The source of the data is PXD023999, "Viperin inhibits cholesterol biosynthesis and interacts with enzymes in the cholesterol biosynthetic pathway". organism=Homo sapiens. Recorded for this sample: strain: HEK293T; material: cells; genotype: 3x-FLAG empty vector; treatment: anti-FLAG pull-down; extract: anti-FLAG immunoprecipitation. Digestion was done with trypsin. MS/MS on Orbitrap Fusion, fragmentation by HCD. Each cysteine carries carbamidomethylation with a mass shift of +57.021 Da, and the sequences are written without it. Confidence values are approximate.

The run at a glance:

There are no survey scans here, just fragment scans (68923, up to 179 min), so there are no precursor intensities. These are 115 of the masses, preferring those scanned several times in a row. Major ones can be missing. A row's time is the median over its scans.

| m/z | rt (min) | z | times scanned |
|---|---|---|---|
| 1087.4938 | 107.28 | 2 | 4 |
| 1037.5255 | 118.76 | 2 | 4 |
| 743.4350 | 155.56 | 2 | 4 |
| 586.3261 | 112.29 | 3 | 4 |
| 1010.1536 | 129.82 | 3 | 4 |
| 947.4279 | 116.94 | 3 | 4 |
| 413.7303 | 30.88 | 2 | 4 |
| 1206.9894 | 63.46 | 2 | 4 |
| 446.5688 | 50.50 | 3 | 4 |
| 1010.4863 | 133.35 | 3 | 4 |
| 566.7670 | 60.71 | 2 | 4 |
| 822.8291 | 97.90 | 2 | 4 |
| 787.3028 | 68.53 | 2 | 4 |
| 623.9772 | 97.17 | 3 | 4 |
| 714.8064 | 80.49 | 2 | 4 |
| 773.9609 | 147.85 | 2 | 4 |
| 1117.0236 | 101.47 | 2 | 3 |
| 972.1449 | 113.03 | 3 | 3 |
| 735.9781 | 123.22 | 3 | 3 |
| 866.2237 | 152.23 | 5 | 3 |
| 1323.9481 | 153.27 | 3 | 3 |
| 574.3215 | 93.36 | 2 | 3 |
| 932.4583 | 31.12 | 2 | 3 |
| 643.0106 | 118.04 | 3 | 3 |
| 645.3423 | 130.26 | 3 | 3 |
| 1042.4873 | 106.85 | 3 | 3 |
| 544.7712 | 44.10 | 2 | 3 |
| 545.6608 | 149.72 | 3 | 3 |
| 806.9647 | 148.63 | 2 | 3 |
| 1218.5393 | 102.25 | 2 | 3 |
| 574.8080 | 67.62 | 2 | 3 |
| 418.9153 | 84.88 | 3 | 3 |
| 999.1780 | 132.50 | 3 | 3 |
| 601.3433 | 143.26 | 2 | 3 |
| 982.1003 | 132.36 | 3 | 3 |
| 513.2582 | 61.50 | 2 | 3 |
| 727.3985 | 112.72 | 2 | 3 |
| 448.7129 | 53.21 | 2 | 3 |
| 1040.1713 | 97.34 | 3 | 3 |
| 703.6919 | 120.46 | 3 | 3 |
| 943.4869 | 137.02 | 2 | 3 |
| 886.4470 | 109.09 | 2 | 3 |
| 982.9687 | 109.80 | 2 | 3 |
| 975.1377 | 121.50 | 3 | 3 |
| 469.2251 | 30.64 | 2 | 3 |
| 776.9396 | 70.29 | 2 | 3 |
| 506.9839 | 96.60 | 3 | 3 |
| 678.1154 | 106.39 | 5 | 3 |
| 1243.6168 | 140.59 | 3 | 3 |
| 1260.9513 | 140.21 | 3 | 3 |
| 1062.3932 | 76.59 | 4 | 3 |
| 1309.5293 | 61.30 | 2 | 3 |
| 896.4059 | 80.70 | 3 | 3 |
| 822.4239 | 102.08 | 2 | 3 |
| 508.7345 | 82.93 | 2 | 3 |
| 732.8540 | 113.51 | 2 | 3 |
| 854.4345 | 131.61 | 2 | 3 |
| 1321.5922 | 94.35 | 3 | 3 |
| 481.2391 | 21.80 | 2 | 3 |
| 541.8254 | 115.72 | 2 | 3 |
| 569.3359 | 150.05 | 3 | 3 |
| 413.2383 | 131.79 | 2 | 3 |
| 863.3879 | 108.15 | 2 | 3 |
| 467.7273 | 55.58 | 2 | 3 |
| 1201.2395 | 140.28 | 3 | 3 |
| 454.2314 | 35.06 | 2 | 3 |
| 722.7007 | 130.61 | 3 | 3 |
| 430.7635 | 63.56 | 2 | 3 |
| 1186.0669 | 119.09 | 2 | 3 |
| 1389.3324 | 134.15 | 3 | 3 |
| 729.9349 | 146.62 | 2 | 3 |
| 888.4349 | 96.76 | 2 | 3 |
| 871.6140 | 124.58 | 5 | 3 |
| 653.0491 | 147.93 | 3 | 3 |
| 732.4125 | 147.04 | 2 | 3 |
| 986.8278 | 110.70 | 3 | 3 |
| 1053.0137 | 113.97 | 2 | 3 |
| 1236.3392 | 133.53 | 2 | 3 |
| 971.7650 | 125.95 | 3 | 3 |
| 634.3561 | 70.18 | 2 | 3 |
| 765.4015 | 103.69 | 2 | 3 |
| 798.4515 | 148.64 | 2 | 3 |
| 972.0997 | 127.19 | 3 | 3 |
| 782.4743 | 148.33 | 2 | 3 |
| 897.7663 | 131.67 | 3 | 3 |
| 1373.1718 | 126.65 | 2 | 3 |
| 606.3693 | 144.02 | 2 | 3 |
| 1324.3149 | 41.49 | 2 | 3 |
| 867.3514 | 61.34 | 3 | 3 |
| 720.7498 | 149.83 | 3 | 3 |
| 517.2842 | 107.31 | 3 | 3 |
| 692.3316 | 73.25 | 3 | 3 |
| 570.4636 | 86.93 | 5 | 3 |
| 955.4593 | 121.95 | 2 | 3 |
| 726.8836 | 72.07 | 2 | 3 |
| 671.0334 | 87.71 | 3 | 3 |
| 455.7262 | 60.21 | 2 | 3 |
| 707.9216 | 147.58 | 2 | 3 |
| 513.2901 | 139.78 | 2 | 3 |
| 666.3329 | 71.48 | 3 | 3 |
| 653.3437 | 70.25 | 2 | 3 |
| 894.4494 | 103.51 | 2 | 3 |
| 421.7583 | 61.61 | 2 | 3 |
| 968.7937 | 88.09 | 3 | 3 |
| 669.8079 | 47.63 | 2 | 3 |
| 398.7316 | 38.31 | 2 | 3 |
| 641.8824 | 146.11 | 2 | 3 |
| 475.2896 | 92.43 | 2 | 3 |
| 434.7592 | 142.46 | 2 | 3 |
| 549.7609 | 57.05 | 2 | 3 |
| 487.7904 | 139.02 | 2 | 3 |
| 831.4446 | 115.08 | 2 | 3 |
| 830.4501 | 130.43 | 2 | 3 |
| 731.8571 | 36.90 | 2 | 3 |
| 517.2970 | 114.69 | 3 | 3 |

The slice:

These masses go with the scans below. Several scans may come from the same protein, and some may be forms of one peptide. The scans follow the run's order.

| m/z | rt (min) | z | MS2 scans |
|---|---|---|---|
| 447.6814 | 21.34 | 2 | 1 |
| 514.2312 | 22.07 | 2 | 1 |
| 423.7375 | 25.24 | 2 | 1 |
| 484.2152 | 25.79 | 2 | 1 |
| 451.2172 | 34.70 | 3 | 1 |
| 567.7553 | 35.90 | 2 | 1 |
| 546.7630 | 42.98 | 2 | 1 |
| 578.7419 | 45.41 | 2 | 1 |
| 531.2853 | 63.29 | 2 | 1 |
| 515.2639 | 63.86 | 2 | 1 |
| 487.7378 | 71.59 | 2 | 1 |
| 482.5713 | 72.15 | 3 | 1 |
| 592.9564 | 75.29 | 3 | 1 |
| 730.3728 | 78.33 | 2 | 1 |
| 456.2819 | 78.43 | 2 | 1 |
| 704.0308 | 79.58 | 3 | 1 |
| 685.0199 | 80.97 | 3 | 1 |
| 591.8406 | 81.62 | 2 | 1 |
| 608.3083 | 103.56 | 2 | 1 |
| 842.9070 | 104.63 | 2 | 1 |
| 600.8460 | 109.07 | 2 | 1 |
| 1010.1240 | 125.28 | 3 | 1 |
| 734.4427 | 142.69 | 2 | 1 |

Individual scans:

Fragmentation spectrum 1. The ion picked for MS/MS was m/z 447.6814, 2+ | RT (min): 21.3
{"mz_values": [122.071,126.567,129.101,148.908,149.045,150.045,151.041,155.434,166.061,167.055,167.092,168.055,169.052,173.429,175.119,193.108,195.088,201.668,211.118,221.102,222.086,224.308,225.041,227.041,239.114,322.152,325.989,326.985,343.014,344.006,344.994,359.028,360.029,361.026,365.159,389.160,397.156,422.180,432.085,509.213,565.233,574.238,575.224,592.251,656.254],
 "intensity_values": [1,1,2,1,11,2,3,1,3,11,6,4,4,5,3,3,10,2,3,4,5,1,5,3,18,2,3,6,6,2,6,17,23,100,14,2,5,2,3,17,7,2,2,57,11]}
Labelled peaks: y(1) at 175.12, y(3) at 422.18, y(4) at 509.21, y(5) at 656.25, y(6)^2 at 397.16, b(2) at 239.11, y(5)-CH4SO at 592.25, y(6)-CH4SO^2 at 365.16, b(2)-H2O at 221.10, b(3)-CH4SO at 322.15, a(2) at 211.12
Plausible peptides: {"THM[Oxidation]SSCR": "very strong, 99%"}

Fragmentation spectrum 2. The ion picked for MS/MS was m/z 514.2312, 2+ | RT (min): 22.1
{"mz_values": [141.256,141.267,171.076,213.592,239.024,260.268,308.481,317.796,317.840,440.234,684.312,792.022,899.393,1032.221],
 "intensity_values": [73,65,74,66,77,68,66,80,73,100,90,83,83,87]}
Labelled peaks: y(3) at 440.23, y(5) at 684.31, y(7) at 899.39
Plausible peptides: {"QSQEDQHR": "strong, 90%"}

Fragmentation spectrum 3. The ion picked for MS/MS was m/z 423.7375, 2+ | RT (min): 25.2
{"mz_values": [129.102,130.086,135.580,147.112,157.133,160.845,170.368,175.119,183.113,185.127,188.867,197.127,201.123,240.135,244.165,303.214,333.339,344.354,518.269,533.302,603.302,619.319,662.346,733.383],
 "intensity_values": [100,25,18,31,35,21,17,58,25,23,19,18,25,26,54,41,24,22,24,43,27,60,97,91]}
Labelled peaks: y(1) at 175.12, y(2) at 303.21, y(4) at 533.30, y(5) at 662.35, y(6) at 733.38, b(2) at 185.13, a(2) at 157.13
Plausible peptides: {"LAETEKR": "very strong, 99%"}

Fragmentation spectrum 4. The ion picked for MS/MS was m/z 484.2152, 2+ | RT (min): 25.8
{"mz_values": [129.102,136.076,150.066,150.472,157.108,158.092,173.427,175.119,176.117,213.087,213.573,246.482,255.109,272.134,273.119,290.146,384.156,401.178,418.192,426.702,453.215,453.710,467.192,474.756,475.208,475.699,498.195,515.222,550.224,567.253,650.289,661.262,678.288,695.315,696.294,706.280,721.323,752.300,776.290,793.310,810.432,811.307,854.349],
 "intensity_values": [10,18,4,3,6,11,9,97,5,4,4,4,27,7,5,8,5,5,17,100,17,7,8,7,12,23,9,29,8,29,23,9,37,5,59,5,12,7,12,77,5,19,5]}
Labelled peaks: y(1) at 175.12, y(2) at 290.15, y(3) at 453.22, y(4) at 567.25, y(5) at 696.29, y(6)^2 at 426.70, b(2) at 272.13, b(3) at 401.18, b(4) at 515.22, b(5) at 678.29, b(6) at 793.31, y(1)-H2O at 157.11, y(1)-NH3 at 158.09, y(2)-NH3 at 273.12, y(4)-NH3 at 550.22, y(6)-NH3^2 at 418.19, b(2)-NH3 at 255.11, b(3)-NH3 at 384.16, b(4)-NH3 at 498.20, b(5)-NH3 at 661.26, b(6)-NH3 at 776.29, a(5) at 650.29, precursor-H2O^2 at 475.21, precursor-NH3^2 at 475.70, Y immonium at 136.08
Plausible peptides: {"DRENYDR": "very strong, 99%"}

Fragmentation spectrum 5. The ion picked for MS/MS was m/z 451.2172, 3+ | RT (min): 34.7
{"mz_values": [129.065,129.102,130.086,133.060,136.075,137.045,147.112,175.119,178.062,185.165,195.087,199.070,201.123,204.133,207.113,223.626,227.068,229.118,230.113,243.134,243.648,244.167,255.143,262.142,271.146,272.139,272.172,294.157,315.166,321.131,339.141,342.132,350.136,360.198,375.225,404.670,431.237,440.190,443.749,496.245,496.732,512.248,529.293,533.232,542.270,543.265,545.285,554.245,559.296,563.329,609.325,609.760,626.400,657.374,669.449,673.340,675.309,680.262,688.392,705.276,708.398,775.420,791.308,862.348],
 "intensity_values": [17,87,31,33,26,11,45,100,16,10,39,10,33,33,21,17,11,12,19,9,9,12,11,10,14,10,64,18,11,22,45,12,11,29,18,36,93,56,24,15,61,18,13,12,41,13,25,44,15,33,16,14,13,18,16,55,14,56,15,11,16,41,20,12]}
Labelled peaks: y(1) at 175.12, y(3) at 360.20, y(4) at 431.24, y(5) at 559.30, b(3) at 339.14, b(6) at 680.26, b(9)^2 at 496.73, y(2)-NH3 at 272.14, y(5)-NH3 at 542.27, b(3)-H2O at 321.13, int(PED) at 342.13
Plausible peptides: {"SNHPEDLQAANR": "strong, 90%"}

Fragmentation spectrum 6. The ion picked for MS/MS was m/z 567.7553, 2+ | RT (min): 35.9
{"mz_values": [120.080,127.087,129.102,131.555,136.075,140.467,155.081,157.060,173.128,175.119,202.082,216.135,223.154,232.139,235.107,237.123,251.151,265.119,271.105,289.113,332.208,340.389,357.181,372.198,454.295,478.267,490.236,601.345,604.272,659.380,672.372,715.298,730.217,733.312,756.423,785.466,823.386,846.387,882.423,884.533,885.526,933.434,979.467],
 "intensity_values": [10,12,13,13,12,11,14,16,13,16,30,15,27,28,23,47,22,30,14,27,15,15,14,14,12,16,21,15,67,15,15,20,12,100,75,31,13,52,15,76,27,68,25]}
Labelled peaks: y(1) at 175.12, y(2) at 232.14, y(5) at 604.27, y(6) at 733.31, y(7) at 846.39, y(8) at 933.43, b(2) at 202.08, b(3) at 289.11, y(6)-H2O at 715.30, b(3)-H2O at 271.11
Plausible peptides: {"SNSLENEEGR": "very strong, 99%"}

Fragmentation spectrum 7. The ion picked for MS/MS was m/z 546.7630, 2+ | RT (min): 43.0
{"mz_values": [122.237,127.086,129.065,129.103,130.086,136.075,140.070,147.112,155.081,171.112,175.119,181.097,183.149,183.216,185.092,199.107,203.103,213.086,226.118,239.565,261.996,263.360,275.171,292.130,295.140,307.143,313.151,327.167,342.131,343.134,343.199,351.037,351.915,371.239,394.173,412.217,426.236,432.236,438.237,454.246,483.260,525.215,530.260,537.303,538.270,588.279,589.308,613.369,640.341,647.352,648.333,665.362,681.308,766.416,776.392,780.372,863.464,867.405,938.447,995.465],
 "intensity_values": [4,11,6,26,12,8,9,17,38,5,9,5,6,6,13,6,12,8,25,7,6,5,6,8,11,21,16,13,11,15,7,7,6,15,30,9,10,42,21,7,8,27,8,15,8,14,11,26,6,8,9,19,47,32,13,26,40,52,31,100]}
Labelled peaks: y(1) at 147.11, y(2) at 307.14, y(5) at 681.31, y(6) at 780.37, b(2) at 185.09, b(3) at 313.15, b(4) at 412.22, y(1)-H2O at 129.10, y(1)-NH3 at 130.09, b(3)-H2O at 295.14
Plausible peptides: {"SPQVDKMCK": "weak, 45%", "SQPVDKMCK": "very weak, 25%", "something else": "very weak, 30%"}

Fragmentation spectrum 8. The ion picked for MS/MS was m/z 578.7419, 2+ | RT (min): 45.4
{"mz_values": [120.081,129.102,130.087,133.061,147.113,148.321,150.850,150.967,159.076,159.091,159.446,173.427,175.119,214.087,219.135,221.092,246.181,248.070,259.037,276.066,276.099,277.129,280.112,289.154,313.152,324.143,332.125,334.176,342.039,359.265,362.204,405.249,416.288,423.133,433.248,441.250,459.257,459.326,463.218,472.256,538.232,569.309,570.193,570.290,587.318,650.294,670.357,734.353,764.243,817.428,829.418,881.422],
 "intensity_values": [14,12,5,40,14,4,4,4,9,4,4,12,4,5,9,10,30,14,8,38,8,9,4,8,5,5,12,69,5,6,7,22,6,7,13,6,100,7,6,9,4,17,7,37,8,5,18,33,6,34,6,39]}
Labelled peaks: y(1) at 147.11, y(4) at 362.20, y(5) at 459.26, y(6) at 587.32, y(7) at 734.35, y(8) at 881.42, b(2) at 276.07, b(3) at 423.13, y(1)-H2O at 129.10, y(1)-NH3 at 130.09, y(5)-H2O at 441.25, y(6)-H2O at 569.31, y(6)-NH3 at 570.29, y(7)-CH4SO at 670.36, y(8)-CH4SO at 817.43, a(2) at 248.07, int(GT) at 159.08, int(PGGT) at 313.15, F immonium at 120.08
Plausible peptides: {"DCFM[Oxidation]QPGGTK": "very strong, 99%"}

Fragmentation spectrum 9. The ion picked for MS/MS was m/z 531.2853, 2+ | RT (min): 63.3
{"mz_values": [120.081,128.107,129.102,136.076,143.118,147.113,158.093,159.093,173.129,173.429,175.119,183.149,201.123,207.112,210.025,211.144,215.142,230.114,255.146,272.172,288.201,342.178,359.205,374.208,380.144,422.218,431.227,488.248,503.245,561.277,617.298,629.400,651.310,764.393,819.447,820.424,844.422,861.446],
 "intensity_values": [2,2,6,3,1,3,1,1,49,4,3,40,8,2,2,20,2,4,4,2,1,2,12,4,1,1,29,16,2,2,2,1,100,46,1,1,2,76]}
Labelled peaks: y(1) at 175.12, y(2) at 272.17, y(3) at 359.21, y(4) at 488.25, y(5) at 651.31, y(6) at 764.39, y(7) at 861.45, y(7)^2 at 431.23, b(2) at 201.12, y(1)-NH3 at 158.09, y(2)-NH3 at 255.15, y(3)-NH3 at 342.18, y(7)-NH3 at 844.42, y(7)-H2O^2 at 422.22, a(2) at 173.13, int(PL-CO) at 183.15, int(PL) at 211.14, int(PLY) at 374.21, int(YES) at 380.14, Y immonium at 136.08
Plausible peptides: {"TVPLYESPR": "very strong, 99%"}

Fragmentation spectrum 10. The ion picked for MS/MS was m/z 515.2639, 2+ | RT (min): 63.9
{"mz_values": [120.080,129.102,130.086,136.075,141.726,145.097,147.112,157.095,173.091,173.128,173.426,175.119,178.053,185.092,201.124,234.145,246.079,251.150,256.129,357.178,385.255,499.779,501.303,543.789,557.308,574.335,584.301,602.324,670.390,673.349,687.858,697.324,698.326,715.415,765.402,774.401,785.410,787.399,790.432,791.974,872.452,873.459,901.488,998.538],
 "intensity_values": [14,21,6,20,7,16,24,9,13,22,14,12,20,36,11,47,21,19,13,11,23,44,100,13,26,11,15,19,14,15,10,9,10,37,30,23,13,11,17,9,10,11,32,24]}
Labelled peaks: y(1) at 147.11, y(2) at 234.15, y(5) at 501.30, y(7) at 673.35, y(8) at 774.40, b(2) at 185.09, b(3) at 256.13, b(4) at 357.18, y(1)-H2O at 129.10, y(1)-NH3 at 130.09, a(2) at 157.10
Plausible peptides: {"[Acetyl]-AAATGDPGLSK": "very strong, 99%"}

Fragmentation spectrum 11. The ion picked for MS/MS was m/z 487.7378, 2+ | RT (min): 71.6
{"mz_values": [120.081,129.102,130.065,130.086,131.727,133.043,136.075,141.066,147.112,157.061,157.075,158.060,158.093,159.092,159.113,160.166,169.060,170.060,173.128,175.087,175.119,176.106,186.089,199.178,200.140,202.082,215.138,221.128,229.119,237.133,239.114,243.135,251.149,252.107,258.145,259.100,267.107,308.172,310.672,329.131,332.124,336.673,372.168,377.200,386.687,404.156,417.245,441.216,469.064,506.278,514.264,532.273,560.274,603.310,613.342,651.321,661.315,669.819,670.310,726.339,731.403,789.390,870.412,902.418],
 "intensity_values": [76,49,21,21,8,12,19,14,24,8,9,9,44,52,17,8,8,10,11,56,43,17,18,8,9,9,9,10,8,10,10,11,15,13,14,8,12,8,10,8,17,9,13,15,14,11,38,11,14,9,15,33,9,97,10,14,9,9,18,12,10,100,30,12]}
Labelled peaks: y(1) at 175.12, y(3) at 417.25, y(4) at 532.27, y(5) at 603.31, y(6) at 789.39, b(2) at 186.09, b(3) at 372.17, y(4)-H2O at 514.26, y(6)-NH3^2 at 386.69, b(2)-NH3 at 169.06, a(2) at 158.09, W immonium at 159.09
Plausible peptides: {"NAWADIER": "very strong, 99%"}

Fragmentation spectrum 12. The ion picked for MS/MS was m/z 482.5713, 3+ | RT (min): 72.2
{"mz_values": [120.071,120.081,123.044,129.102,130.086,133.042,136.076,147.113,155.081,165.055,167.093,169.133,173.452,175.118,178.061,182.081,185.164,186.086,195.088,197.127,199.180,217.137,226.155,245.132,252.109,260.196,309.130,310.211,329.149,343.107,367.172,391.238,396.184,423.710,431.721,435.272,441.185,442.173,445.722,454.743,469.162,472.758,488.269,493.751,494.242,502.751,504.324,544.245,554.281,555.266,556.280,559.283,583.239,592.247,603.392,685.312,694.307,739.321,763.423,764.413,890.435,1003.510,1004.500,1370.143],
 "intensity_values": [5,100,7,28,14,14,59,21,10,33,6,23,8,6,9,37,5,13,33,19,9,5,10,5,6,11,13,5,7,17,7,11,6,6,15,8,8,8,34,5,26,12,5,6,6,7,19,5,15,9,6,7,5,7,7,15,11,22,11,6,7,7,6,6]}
Labelled peaks: y(1) at 182.08, y(2) at 329.15, y(4) at 556.28, b(2) at 195.09, b(3) at 309.13, b(4) at 469.16, b(6) at 694.31, b(7)^2 at 396.18, b(8) at 890.44, b(8)^2 at 445.72, b(9) at 1003.51, b(10)^2 at 559.28, b(9)-NH3^2 at 493.75, a(2) at 167.09, int(PV-CO) at 169.13, int(PV) at 197.13, int(PK) at 226.16, int(HN) at 252.11, int(PVL) at 310.21, F immonium at 120.08, C(cam) immonium at 133.04, Y immonium at 136.08
Plausible peptides: {"GHNCPKPVLNFY": "very strong, 99%"}

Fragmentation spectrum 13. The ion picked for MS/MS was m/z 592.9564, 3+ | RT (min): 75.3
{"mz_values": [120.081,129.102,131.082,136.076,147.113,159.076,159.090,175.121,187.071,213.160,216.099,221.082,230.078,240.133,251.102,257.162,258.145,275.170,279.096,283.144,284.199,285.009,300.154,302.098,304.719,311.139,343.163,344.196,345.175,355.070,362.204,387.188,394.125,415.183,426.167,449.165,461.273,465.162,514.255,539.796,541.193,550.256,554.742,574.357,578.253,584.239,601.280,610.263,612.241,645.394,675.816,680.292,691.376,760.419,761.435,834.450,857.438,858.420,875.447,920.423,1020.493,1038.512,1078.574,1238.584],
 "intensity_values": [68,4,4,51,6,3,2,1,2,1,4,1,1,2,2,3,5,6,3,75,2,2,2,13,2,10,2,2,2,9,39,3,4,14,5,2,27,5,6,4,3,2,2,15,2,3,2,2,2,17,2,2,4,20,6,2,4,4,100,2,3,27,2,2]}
Labelled peaks: none made
Plausible peptides: none found
Part of the spectrum fits: FYDDAIVSQK [z=2] - y(1) at 147.11, y(2) at 275.17, b(2) at 311.14, y(3) at 362.20, b(3) at 426.17, y(4) at 461.27, b(4) at 541.19, y(5) at 574.36, y(6) at 645.39, y(7) at 760.42, y(8) at 875.45, y(9) at 1038.51

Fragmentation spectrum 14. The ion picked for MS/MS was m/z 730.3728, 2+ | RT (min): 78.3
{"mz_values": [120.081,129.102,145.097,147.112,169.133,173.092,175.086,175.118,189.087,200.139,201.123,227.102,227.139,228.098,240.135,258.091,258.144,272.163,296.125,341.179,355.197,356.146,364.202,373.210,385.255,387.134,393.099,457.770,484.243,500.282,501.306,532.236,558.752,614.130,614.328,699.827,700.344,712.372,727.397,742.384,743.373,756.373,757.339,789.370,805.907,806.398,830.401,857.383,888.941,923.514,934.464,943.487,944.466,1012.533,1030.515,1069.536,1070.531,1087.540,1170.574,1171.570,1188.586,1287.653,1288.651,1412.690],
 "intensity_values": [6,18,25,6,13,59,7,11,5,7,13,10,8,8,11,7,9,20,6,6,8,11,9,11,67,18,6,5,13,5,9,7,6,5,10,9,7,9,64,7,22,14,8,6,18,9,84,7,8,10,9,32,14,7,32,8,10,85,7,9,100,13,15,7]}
Labelled peaks: y(1) at 175.12, y(3) at 385.26, y(4) at 500.28, y(5) at 614.33, y(6) at 743.37, y(7) at 830.40, y(8) at 943.49, y(9) at 1030.52, y(10) at 1087.54, y(11) at 1188.59, y(12) at 1287.65, b(2) at 173.09, b(3) at 272.16, b(4) at 373.21, y(10)-H2O at 1069.54, y(11)-H2O at 1170.57, y(11)-NH3 at 1171.57, b(4)-H2O at 355.20, a(2) at 145.10, int(VT) at 201.12, int(VTG-H2O) at 240.14, int(VTG) at 258.14, y(10)-H2O 13C at 1070.53, y(12) 13C at 1288.65
Plausible peptides: {"TAVTGSLSENDPLR": "very strong, 99%"}

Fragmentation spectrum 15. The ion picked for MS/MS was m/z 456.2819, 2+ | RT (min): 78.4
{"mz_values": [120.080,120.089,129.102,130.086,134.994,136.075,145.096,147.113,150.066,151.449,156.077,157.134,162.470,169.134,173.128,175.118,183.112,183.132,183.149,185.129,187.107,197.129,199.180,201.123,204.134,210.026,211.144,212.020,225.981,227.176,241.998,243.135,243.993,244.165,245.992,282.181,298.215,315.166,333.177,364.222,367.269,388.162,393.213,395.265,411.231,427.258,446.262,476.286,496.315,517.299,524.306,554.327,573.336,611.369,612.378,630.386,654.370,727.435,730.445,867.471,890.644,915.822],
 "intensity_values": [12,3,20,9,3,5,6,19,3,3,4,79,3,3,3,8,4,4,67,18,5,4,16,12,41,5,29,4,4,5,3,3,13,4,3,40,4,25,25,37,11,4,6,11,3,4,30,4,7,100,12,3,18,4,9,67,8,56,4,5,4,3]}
Labelled peaks: y(1) at 147.11, y(2) at 204.13, y(3) at 333.18, y(4) at 446.26, y(5) at 517.30, y(6) at 630.39, y(7) at 727.44, y(7)^2 at 364.22, b(2) at 185.13, b(3) at 282.18, b(4) at 395.27, y(1)-H2O at 129.10, y(1)-NH3 at 130.09, y(2)-NH3 at 187.11, y(3)-H2O at 315.17, y(6)-H2O at 612.38, a(2) at 157.13, a(4) at 367.27, int(IP-CO) at 183.15, int(IP) at 211.14, int(LE) at 243.14, int(LAL) at 298.22, int(LALE) at 427.26, int(PLALE) at 524.31
Plausible peptides: {"AIPLALEGK": "very strong, 99%"}

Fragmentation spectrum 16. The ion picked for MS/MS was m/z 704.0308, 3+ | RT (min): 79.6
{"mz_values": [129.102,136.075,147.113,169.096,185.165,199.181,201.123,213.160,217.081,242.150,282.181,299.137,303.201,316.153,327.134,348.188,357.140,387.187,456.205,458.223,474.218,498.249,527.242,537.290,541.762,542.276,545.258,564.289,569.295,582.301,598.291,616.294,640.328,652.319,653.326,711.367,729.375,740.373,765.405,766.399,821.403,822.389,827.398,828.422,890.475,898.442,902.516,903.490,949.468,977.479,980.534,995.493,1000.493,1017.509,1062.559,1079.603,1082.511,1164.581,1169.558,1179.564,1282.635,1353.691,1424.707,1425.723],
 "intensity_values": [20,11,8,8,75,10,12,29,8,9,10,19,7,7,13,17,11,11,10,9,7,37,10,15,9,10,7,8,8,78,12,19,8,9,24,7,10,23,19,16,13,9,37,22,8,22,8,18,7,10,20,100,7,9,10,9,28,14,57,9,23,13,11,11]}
Labelled peaks: y(1) at 147.11, y(4) at 348.19, y(6) at 582.30, y(7) at 653.33, y(8) at 740.37, y(9) at 827.40, y(10) at 898.44, y(11) at 995.49, y(11)^2 at 498.25, y(12) at 1082.51, y(12)^2 at 541.76, y(13) at 1169.56, y(14) at 1282.64, y(15) at 1353.69, y(16) at 1424.71, y(21)^2 at 949.47, b(2) at 213.16, y(1)-H2O at 129.10, y(6)-H2O at 564.29, y(11)-H2O at 977.48, b(3)-H2O at 282.18, b(6)-H2O at 569.30, a(2) at 185.17, int(PA) at 169.10, int(LS) at 201.12, int(SE) at 217.08, int(VAA) at 242.15, int(SEV) at 316.15, int(ASEV) at 387.19
Plausible peptides: {"VLSASEVAALSSPASSAPHSGGK": "very strong, 99%"}

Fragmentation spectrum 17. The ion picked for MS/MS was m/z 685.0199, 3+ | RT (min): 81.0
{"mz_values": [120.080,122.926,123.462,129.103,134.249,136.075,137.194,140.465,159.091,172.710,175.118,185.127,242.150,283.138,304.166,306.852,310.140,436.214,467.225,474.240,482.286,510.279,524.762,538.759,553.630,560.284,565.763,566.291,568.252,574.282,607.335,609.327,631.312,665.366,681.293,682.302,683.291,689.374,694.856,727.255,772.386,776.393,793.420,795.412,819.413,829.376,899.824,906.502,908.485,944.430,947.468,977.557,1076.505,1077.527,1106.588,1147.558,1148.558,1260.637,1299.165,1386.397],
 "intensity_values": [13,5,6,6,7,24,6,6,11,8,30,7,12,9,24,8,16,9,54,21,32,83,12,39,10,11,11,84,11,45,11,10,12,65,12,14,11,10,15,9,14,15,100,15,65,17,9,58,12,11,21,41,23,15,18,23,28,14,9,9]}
Labelled peaks: y(1) at 175.12, y(2) at 304.17, y(3) at 467.23, y(4) at 566.29, y(5) at 665.37, y(6) at 793.42, y(7) at 906.50, y(8) at 977.56, y(9) at 1106.59, y(13)^2 at 772.39, b(5) at 510.28, b(6) at 607.34, b(8) at 819.41, b(9) at 947.47, b(9)^2 at 474.24, b(10) at 1076.51, b(10)^2 at 538.76, b(11) at 1147.56, b(11)^2 at 574.28, b(12) at 1260.64, b(13)^2 at 694.86, y(6)-NH3 at 776.39, b(11)-NH3^2 at 565.76, a(5) at 482.29, int(AL) at 185.13, int(LQ) at 242.15, int(PGQ) at 283.14, int(PPD) at 310.14, Y immonium at 136.08, b(11) 13C at 1148.56
Plausible peptides: {"RPGQAPPDQEALQVVYER": "very strong, 99%"}

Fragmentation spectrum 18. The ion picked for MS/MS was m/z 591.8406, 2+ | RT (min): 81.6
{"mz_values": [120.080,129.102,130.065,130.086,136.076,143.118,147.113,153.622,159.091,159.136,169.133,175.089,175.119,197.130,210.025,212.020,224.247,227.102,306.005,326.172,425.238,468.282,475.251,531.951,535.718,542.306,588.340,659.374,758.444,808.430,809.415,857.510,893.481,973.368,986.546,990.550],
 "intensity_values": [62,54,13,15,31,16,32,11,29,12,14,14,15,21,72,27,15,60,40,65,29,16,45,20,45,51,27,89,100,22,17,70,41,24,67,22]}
Labelled peaks: y(1) at 147.11, y(5) at 475.25, y(6) at 588.34, y(7) at 659.37, y(8) at 758.44, y(9) at 857.51, y(10) at 986.55, y(11)^2 at 542.31, b(2) at 197.13, b(3) at 326.17, b(4) at 425.24, y(1)-H2O at 129.10, y(1)-NH3 at 130.09, a(2) at 169.13, int(PE) at 227.10
Plausible peptides: {"VPEVVALGAAEK": "very strong, 99%"}

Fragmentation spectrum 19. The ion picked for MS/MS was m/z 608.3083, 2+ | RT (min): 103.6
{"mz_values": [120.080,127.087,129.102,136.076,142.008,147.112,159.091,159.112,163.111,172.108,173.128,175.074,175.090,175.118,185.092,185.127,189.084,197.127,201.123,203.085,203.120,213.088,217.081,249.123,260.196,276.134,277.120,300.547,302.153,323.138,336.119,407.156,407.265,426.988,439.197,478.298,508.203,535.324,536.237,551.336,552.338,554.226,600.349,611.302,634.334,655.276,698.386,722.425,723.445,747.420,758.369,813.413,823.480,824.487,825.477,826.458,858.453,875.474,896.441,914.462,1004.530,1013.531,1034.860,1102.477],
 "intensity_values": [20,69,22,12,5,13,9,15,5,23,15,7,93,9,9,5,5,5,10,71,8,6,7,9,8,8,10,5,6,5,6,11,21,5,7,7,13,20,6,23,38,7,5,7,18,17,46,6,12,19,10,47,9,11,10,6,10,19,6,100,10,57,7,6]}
Labelled peaks: y(1) at 147.11, y(2) at 260.20, y(3) at 407.27, y(4) at 478.30, y(5) at 535.32, y(6) at 698.39, y(7) at 813.41, y(8) at 914.46, y(9) at 1013.53, b(2) at 203.09, b(3) at 302.15, y(1)-H2O at 129.10, a(2) at 175.09, int(VT-CO) at 173.13, int(VT) at 201.12, int(TD) at 217.08, int(GAF) at 276.13, int(DYG) at 336.12, int(DYGA) at 407.16, int(YGAF) at 439.20, F immonium at 120.08, Y immonium at 136.08
Plausible peptides: {"AMVTDYGAFIK": "very strong, 99%"}

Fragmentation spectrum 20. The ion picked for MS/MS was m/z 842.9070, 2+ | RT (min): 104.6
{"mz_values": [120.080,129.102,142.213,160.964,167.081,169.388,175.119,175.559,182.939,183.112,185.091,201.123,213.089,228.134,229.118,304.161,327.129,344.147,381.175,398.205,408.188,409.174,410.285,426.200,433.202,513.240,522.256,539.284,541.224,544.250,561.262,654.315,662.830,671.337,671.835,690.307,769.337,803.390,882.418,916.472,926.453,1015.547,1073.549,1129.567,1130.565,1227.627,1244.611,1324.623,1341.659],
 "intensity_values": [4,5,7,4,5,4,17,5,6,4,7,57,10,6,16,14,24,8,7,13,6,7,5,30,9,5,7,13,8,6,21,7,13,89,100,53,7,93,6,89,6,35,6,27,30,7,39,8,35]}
Labelled peaks: y(1) at 175.12, y(2) at 304.16, y(3) at 433.20, y(4) at 561.26, y(5) at 690.31, y(6) at 803.39, y(7) at 916.47, y(8) at 1015.55, y(9) at 1130.57, y(10) at 1244.61, y(11) at 1341.66, y(11)^2 at 671.34, b(2) at 229.12, b(3) at 344.15, b(7) at 769.34, b(8) at 882.42, y(11)-NH3^2 at 662.83, a(2) at 201.12, int(DP-CO) at 185.09, int(DP) at 213.09, int(DPN) at 327.13, int(PNN[Deamidated]V) at 426.20, int(PNN[Deamidated]VI) at 539.28, y(11)^2 13C at 671.84
Plausible peptides: {"DLDPNN[Deamidated]VIIEQEER": "moderate, 75%", "DLDPN[Deamidated]NVIIEQEER": "very weak, 25%"}

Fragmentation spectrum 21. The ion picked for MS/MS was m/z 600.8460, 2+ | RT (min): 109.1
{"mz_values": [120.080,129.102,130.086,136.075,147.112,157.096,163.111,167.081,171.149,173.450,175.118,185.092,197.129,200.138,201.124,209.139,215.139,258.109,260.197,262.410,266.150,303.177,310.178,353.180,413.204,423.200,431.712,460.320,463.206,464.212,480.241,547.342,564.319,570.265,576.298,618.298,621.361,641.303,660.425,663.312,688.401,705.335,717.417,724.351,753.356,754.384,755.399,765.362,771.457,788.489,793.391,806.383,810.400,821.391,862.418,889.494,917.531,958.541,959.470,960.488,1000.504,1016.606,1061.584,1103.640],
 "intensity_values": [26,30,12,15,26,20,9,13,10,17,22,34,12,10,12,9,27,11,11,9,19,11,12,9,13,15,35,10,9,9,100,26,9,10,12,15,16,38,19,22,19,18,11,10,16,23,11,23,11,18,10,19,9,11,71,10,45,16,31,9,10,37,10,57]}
Labelled peaks: y(1) at 147.11, y(2) at 260.20, y(4) at 460.32, y(5) at 547.34, y(6) at 660.43, y(7) at 788.49, y(8) at 917.53, y(9) at 1016.61, y(10) at 1103.64, b(2) at 185.09, b(4) at 413.20, y(1)-H2O at 129.10, y(1)-NH3 at 130.09, y(7)-NH3 at 771.46, b(2)-H2O at 167.08, b(3)-H2O at 266.15, b(7)-NH3 at 724.35, b(8)-H2O at 810.40, a(2) at 157.10
Plausible peptides: {"PSVEQLSSLIK": "very strong, 99%"}

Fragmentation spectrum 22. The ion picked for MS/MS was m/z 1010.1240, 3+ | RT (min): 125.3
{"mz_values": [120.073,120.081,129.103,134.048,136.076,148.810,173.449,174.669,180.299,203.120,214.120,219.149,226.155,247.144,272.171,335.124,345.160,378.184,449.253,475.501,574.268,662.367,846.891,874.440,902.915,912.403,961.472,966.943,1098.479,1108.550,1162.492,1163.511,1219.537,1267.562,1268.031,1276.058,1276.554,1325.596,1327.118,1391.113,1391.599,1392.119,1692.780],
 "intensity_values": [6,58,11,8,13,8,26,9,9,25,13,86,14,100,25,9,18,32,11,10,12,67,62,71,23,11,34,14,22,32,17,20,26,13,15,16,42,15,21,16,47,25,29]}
Labelled peaks: y(23)^2 at 1327.12, b(24)^2 at 1391.11, y(1)-H2O at 129.10, y(24)-NH3^2 at 1392.12, F immonium at 120.08, Y immonium at 136.08
Plausible peptides: {"EVFSSCSSEVVLSGDDEEYQRIYTTK": "very weak, 35%", "something else": "moderate, 65%"}

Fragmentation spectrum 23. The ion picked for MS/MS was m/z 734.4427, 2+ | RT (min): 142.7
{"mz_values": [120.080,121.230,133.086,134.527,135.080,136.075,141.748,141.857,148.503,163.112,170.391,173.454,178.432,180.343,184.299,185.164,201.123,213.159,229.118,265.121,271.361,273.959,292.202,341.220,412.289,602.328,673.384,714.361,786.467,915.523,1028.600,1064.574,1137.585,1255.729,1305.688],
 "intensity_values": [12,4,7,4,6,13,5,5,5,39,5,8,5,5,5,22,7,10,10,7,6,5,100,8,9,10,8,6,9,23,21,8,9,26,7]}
Labelled peaks: y(6) at 673.38, y(7) at 786.47, y(8) at 915.52, y(9) at 1028.60, y(12) at 1255.73, b(2) at 213.16, y(2)-NH3 at 201.12, a(2) at 185.16, int(GGLI) at 341.22
Plausible peptides: {"IVGGLIELVDQLAK": "strong, 90%"}

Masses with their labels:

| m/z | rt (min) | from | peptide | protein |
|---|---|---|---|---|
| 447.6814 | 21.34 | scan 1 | THM[Oxidation]SSCR | ZCCHC17 |
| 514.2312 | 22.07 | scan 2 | QSQEDQHR | NGDN |
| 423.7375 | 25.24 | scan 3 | LAETEKR | ANKFY1 |
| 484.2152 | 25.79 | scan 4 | DRENYDR | DDX5 |
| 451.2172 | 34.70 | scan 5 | SNHPEDLQAANR | GGA2 |
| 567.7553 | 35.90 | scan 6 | SNSLENEEGR | TRAPPC8 |
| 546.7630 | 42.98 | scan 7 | SPQVDKMCK (only a guess) | - |
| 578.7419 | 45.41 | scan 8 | DCFM[Oxidation]QPGGTK | ZCCHC17 |
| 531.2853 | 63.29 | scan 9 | TVPLYESPR | DDB1 |
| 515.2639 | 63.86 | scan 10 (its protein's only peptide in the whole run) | [Acetyl]-AAATGDPGLSK | ATG7 (rests on one peptide) |
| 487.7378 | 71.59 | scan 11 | NAWADIER | SNX4 |
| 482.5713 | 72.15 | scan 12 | GHNCPKPVLNFY | DDX5 |
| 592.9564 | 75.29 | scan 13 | no label | - |
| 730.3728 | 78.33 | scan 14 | TAVTGSLSENDPLR | NGDN |
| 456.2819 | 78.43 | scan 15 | AIPLALEGK | DDX56 |
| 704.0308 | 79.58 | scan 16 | VLSASEVAALSSPASSAPHSGGK | CHD8 |
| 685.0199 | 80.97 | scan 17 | RPGQAPPDQEALQVVYER | GGA2 |
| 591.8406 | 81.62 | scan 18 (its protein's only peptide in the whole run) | VPEVVALGAAEK | TNIP1 (rests on one peptide) |
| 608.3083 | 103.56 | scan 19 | AMVTDYGAFIK | ZCCHC17 |
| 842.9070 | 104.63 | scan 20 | DLDPNN[Deamidated]VIIEQEER (site uncertain) | ZCCHC17 |
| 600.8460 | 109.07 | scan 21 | PSVEQLSSLIK | TRAPPC8 |
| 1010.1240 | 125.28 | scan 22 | EVFSSCSSEVVLSGDDEEYQRIYTTK (only a guess) | - |
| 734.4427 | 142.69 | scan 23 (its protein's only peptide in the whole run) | IVGGLIELVDQLAK | IFT20 (rests on one peptide) |

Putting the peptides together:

- Scans 1, 8, 19 and 20: 4 peptides of Zinc finger CCHC domain-containing protein 17 (ZCCHC17, Q9NP64). These scans cover residues 24-34, 47-53, 97-110 and 145-154 of its 241 residues.
- Scans 2 and 14: 2 peptides of Neuroguidin (NGDN, Q8NEJ9). These scans cover residues 116-129 and 231-238 of its 315 residues.
- Scans 4 and 12: 2 peptides of Probable ATP-dependent RNA helicase DDX5 (DDX5, P17844). These scans cover residues 86-97 and 510-516 of its 614 residues.
- Scans 5 and 17: 2 peptides of ADP-ribosylation factor-binding protein GGA2 (GGA2, Q9UJY4). These scans cover residues 201-212 and 254-271 of its 613 residues.
- Scans 6 and 21: 2 peptides of Trafficking protein particle complex subunit 8 (TRAPPC8, Q9Y2L5). These scans cover residues 1088-1097 and 1301-1311 of its 1435 residues.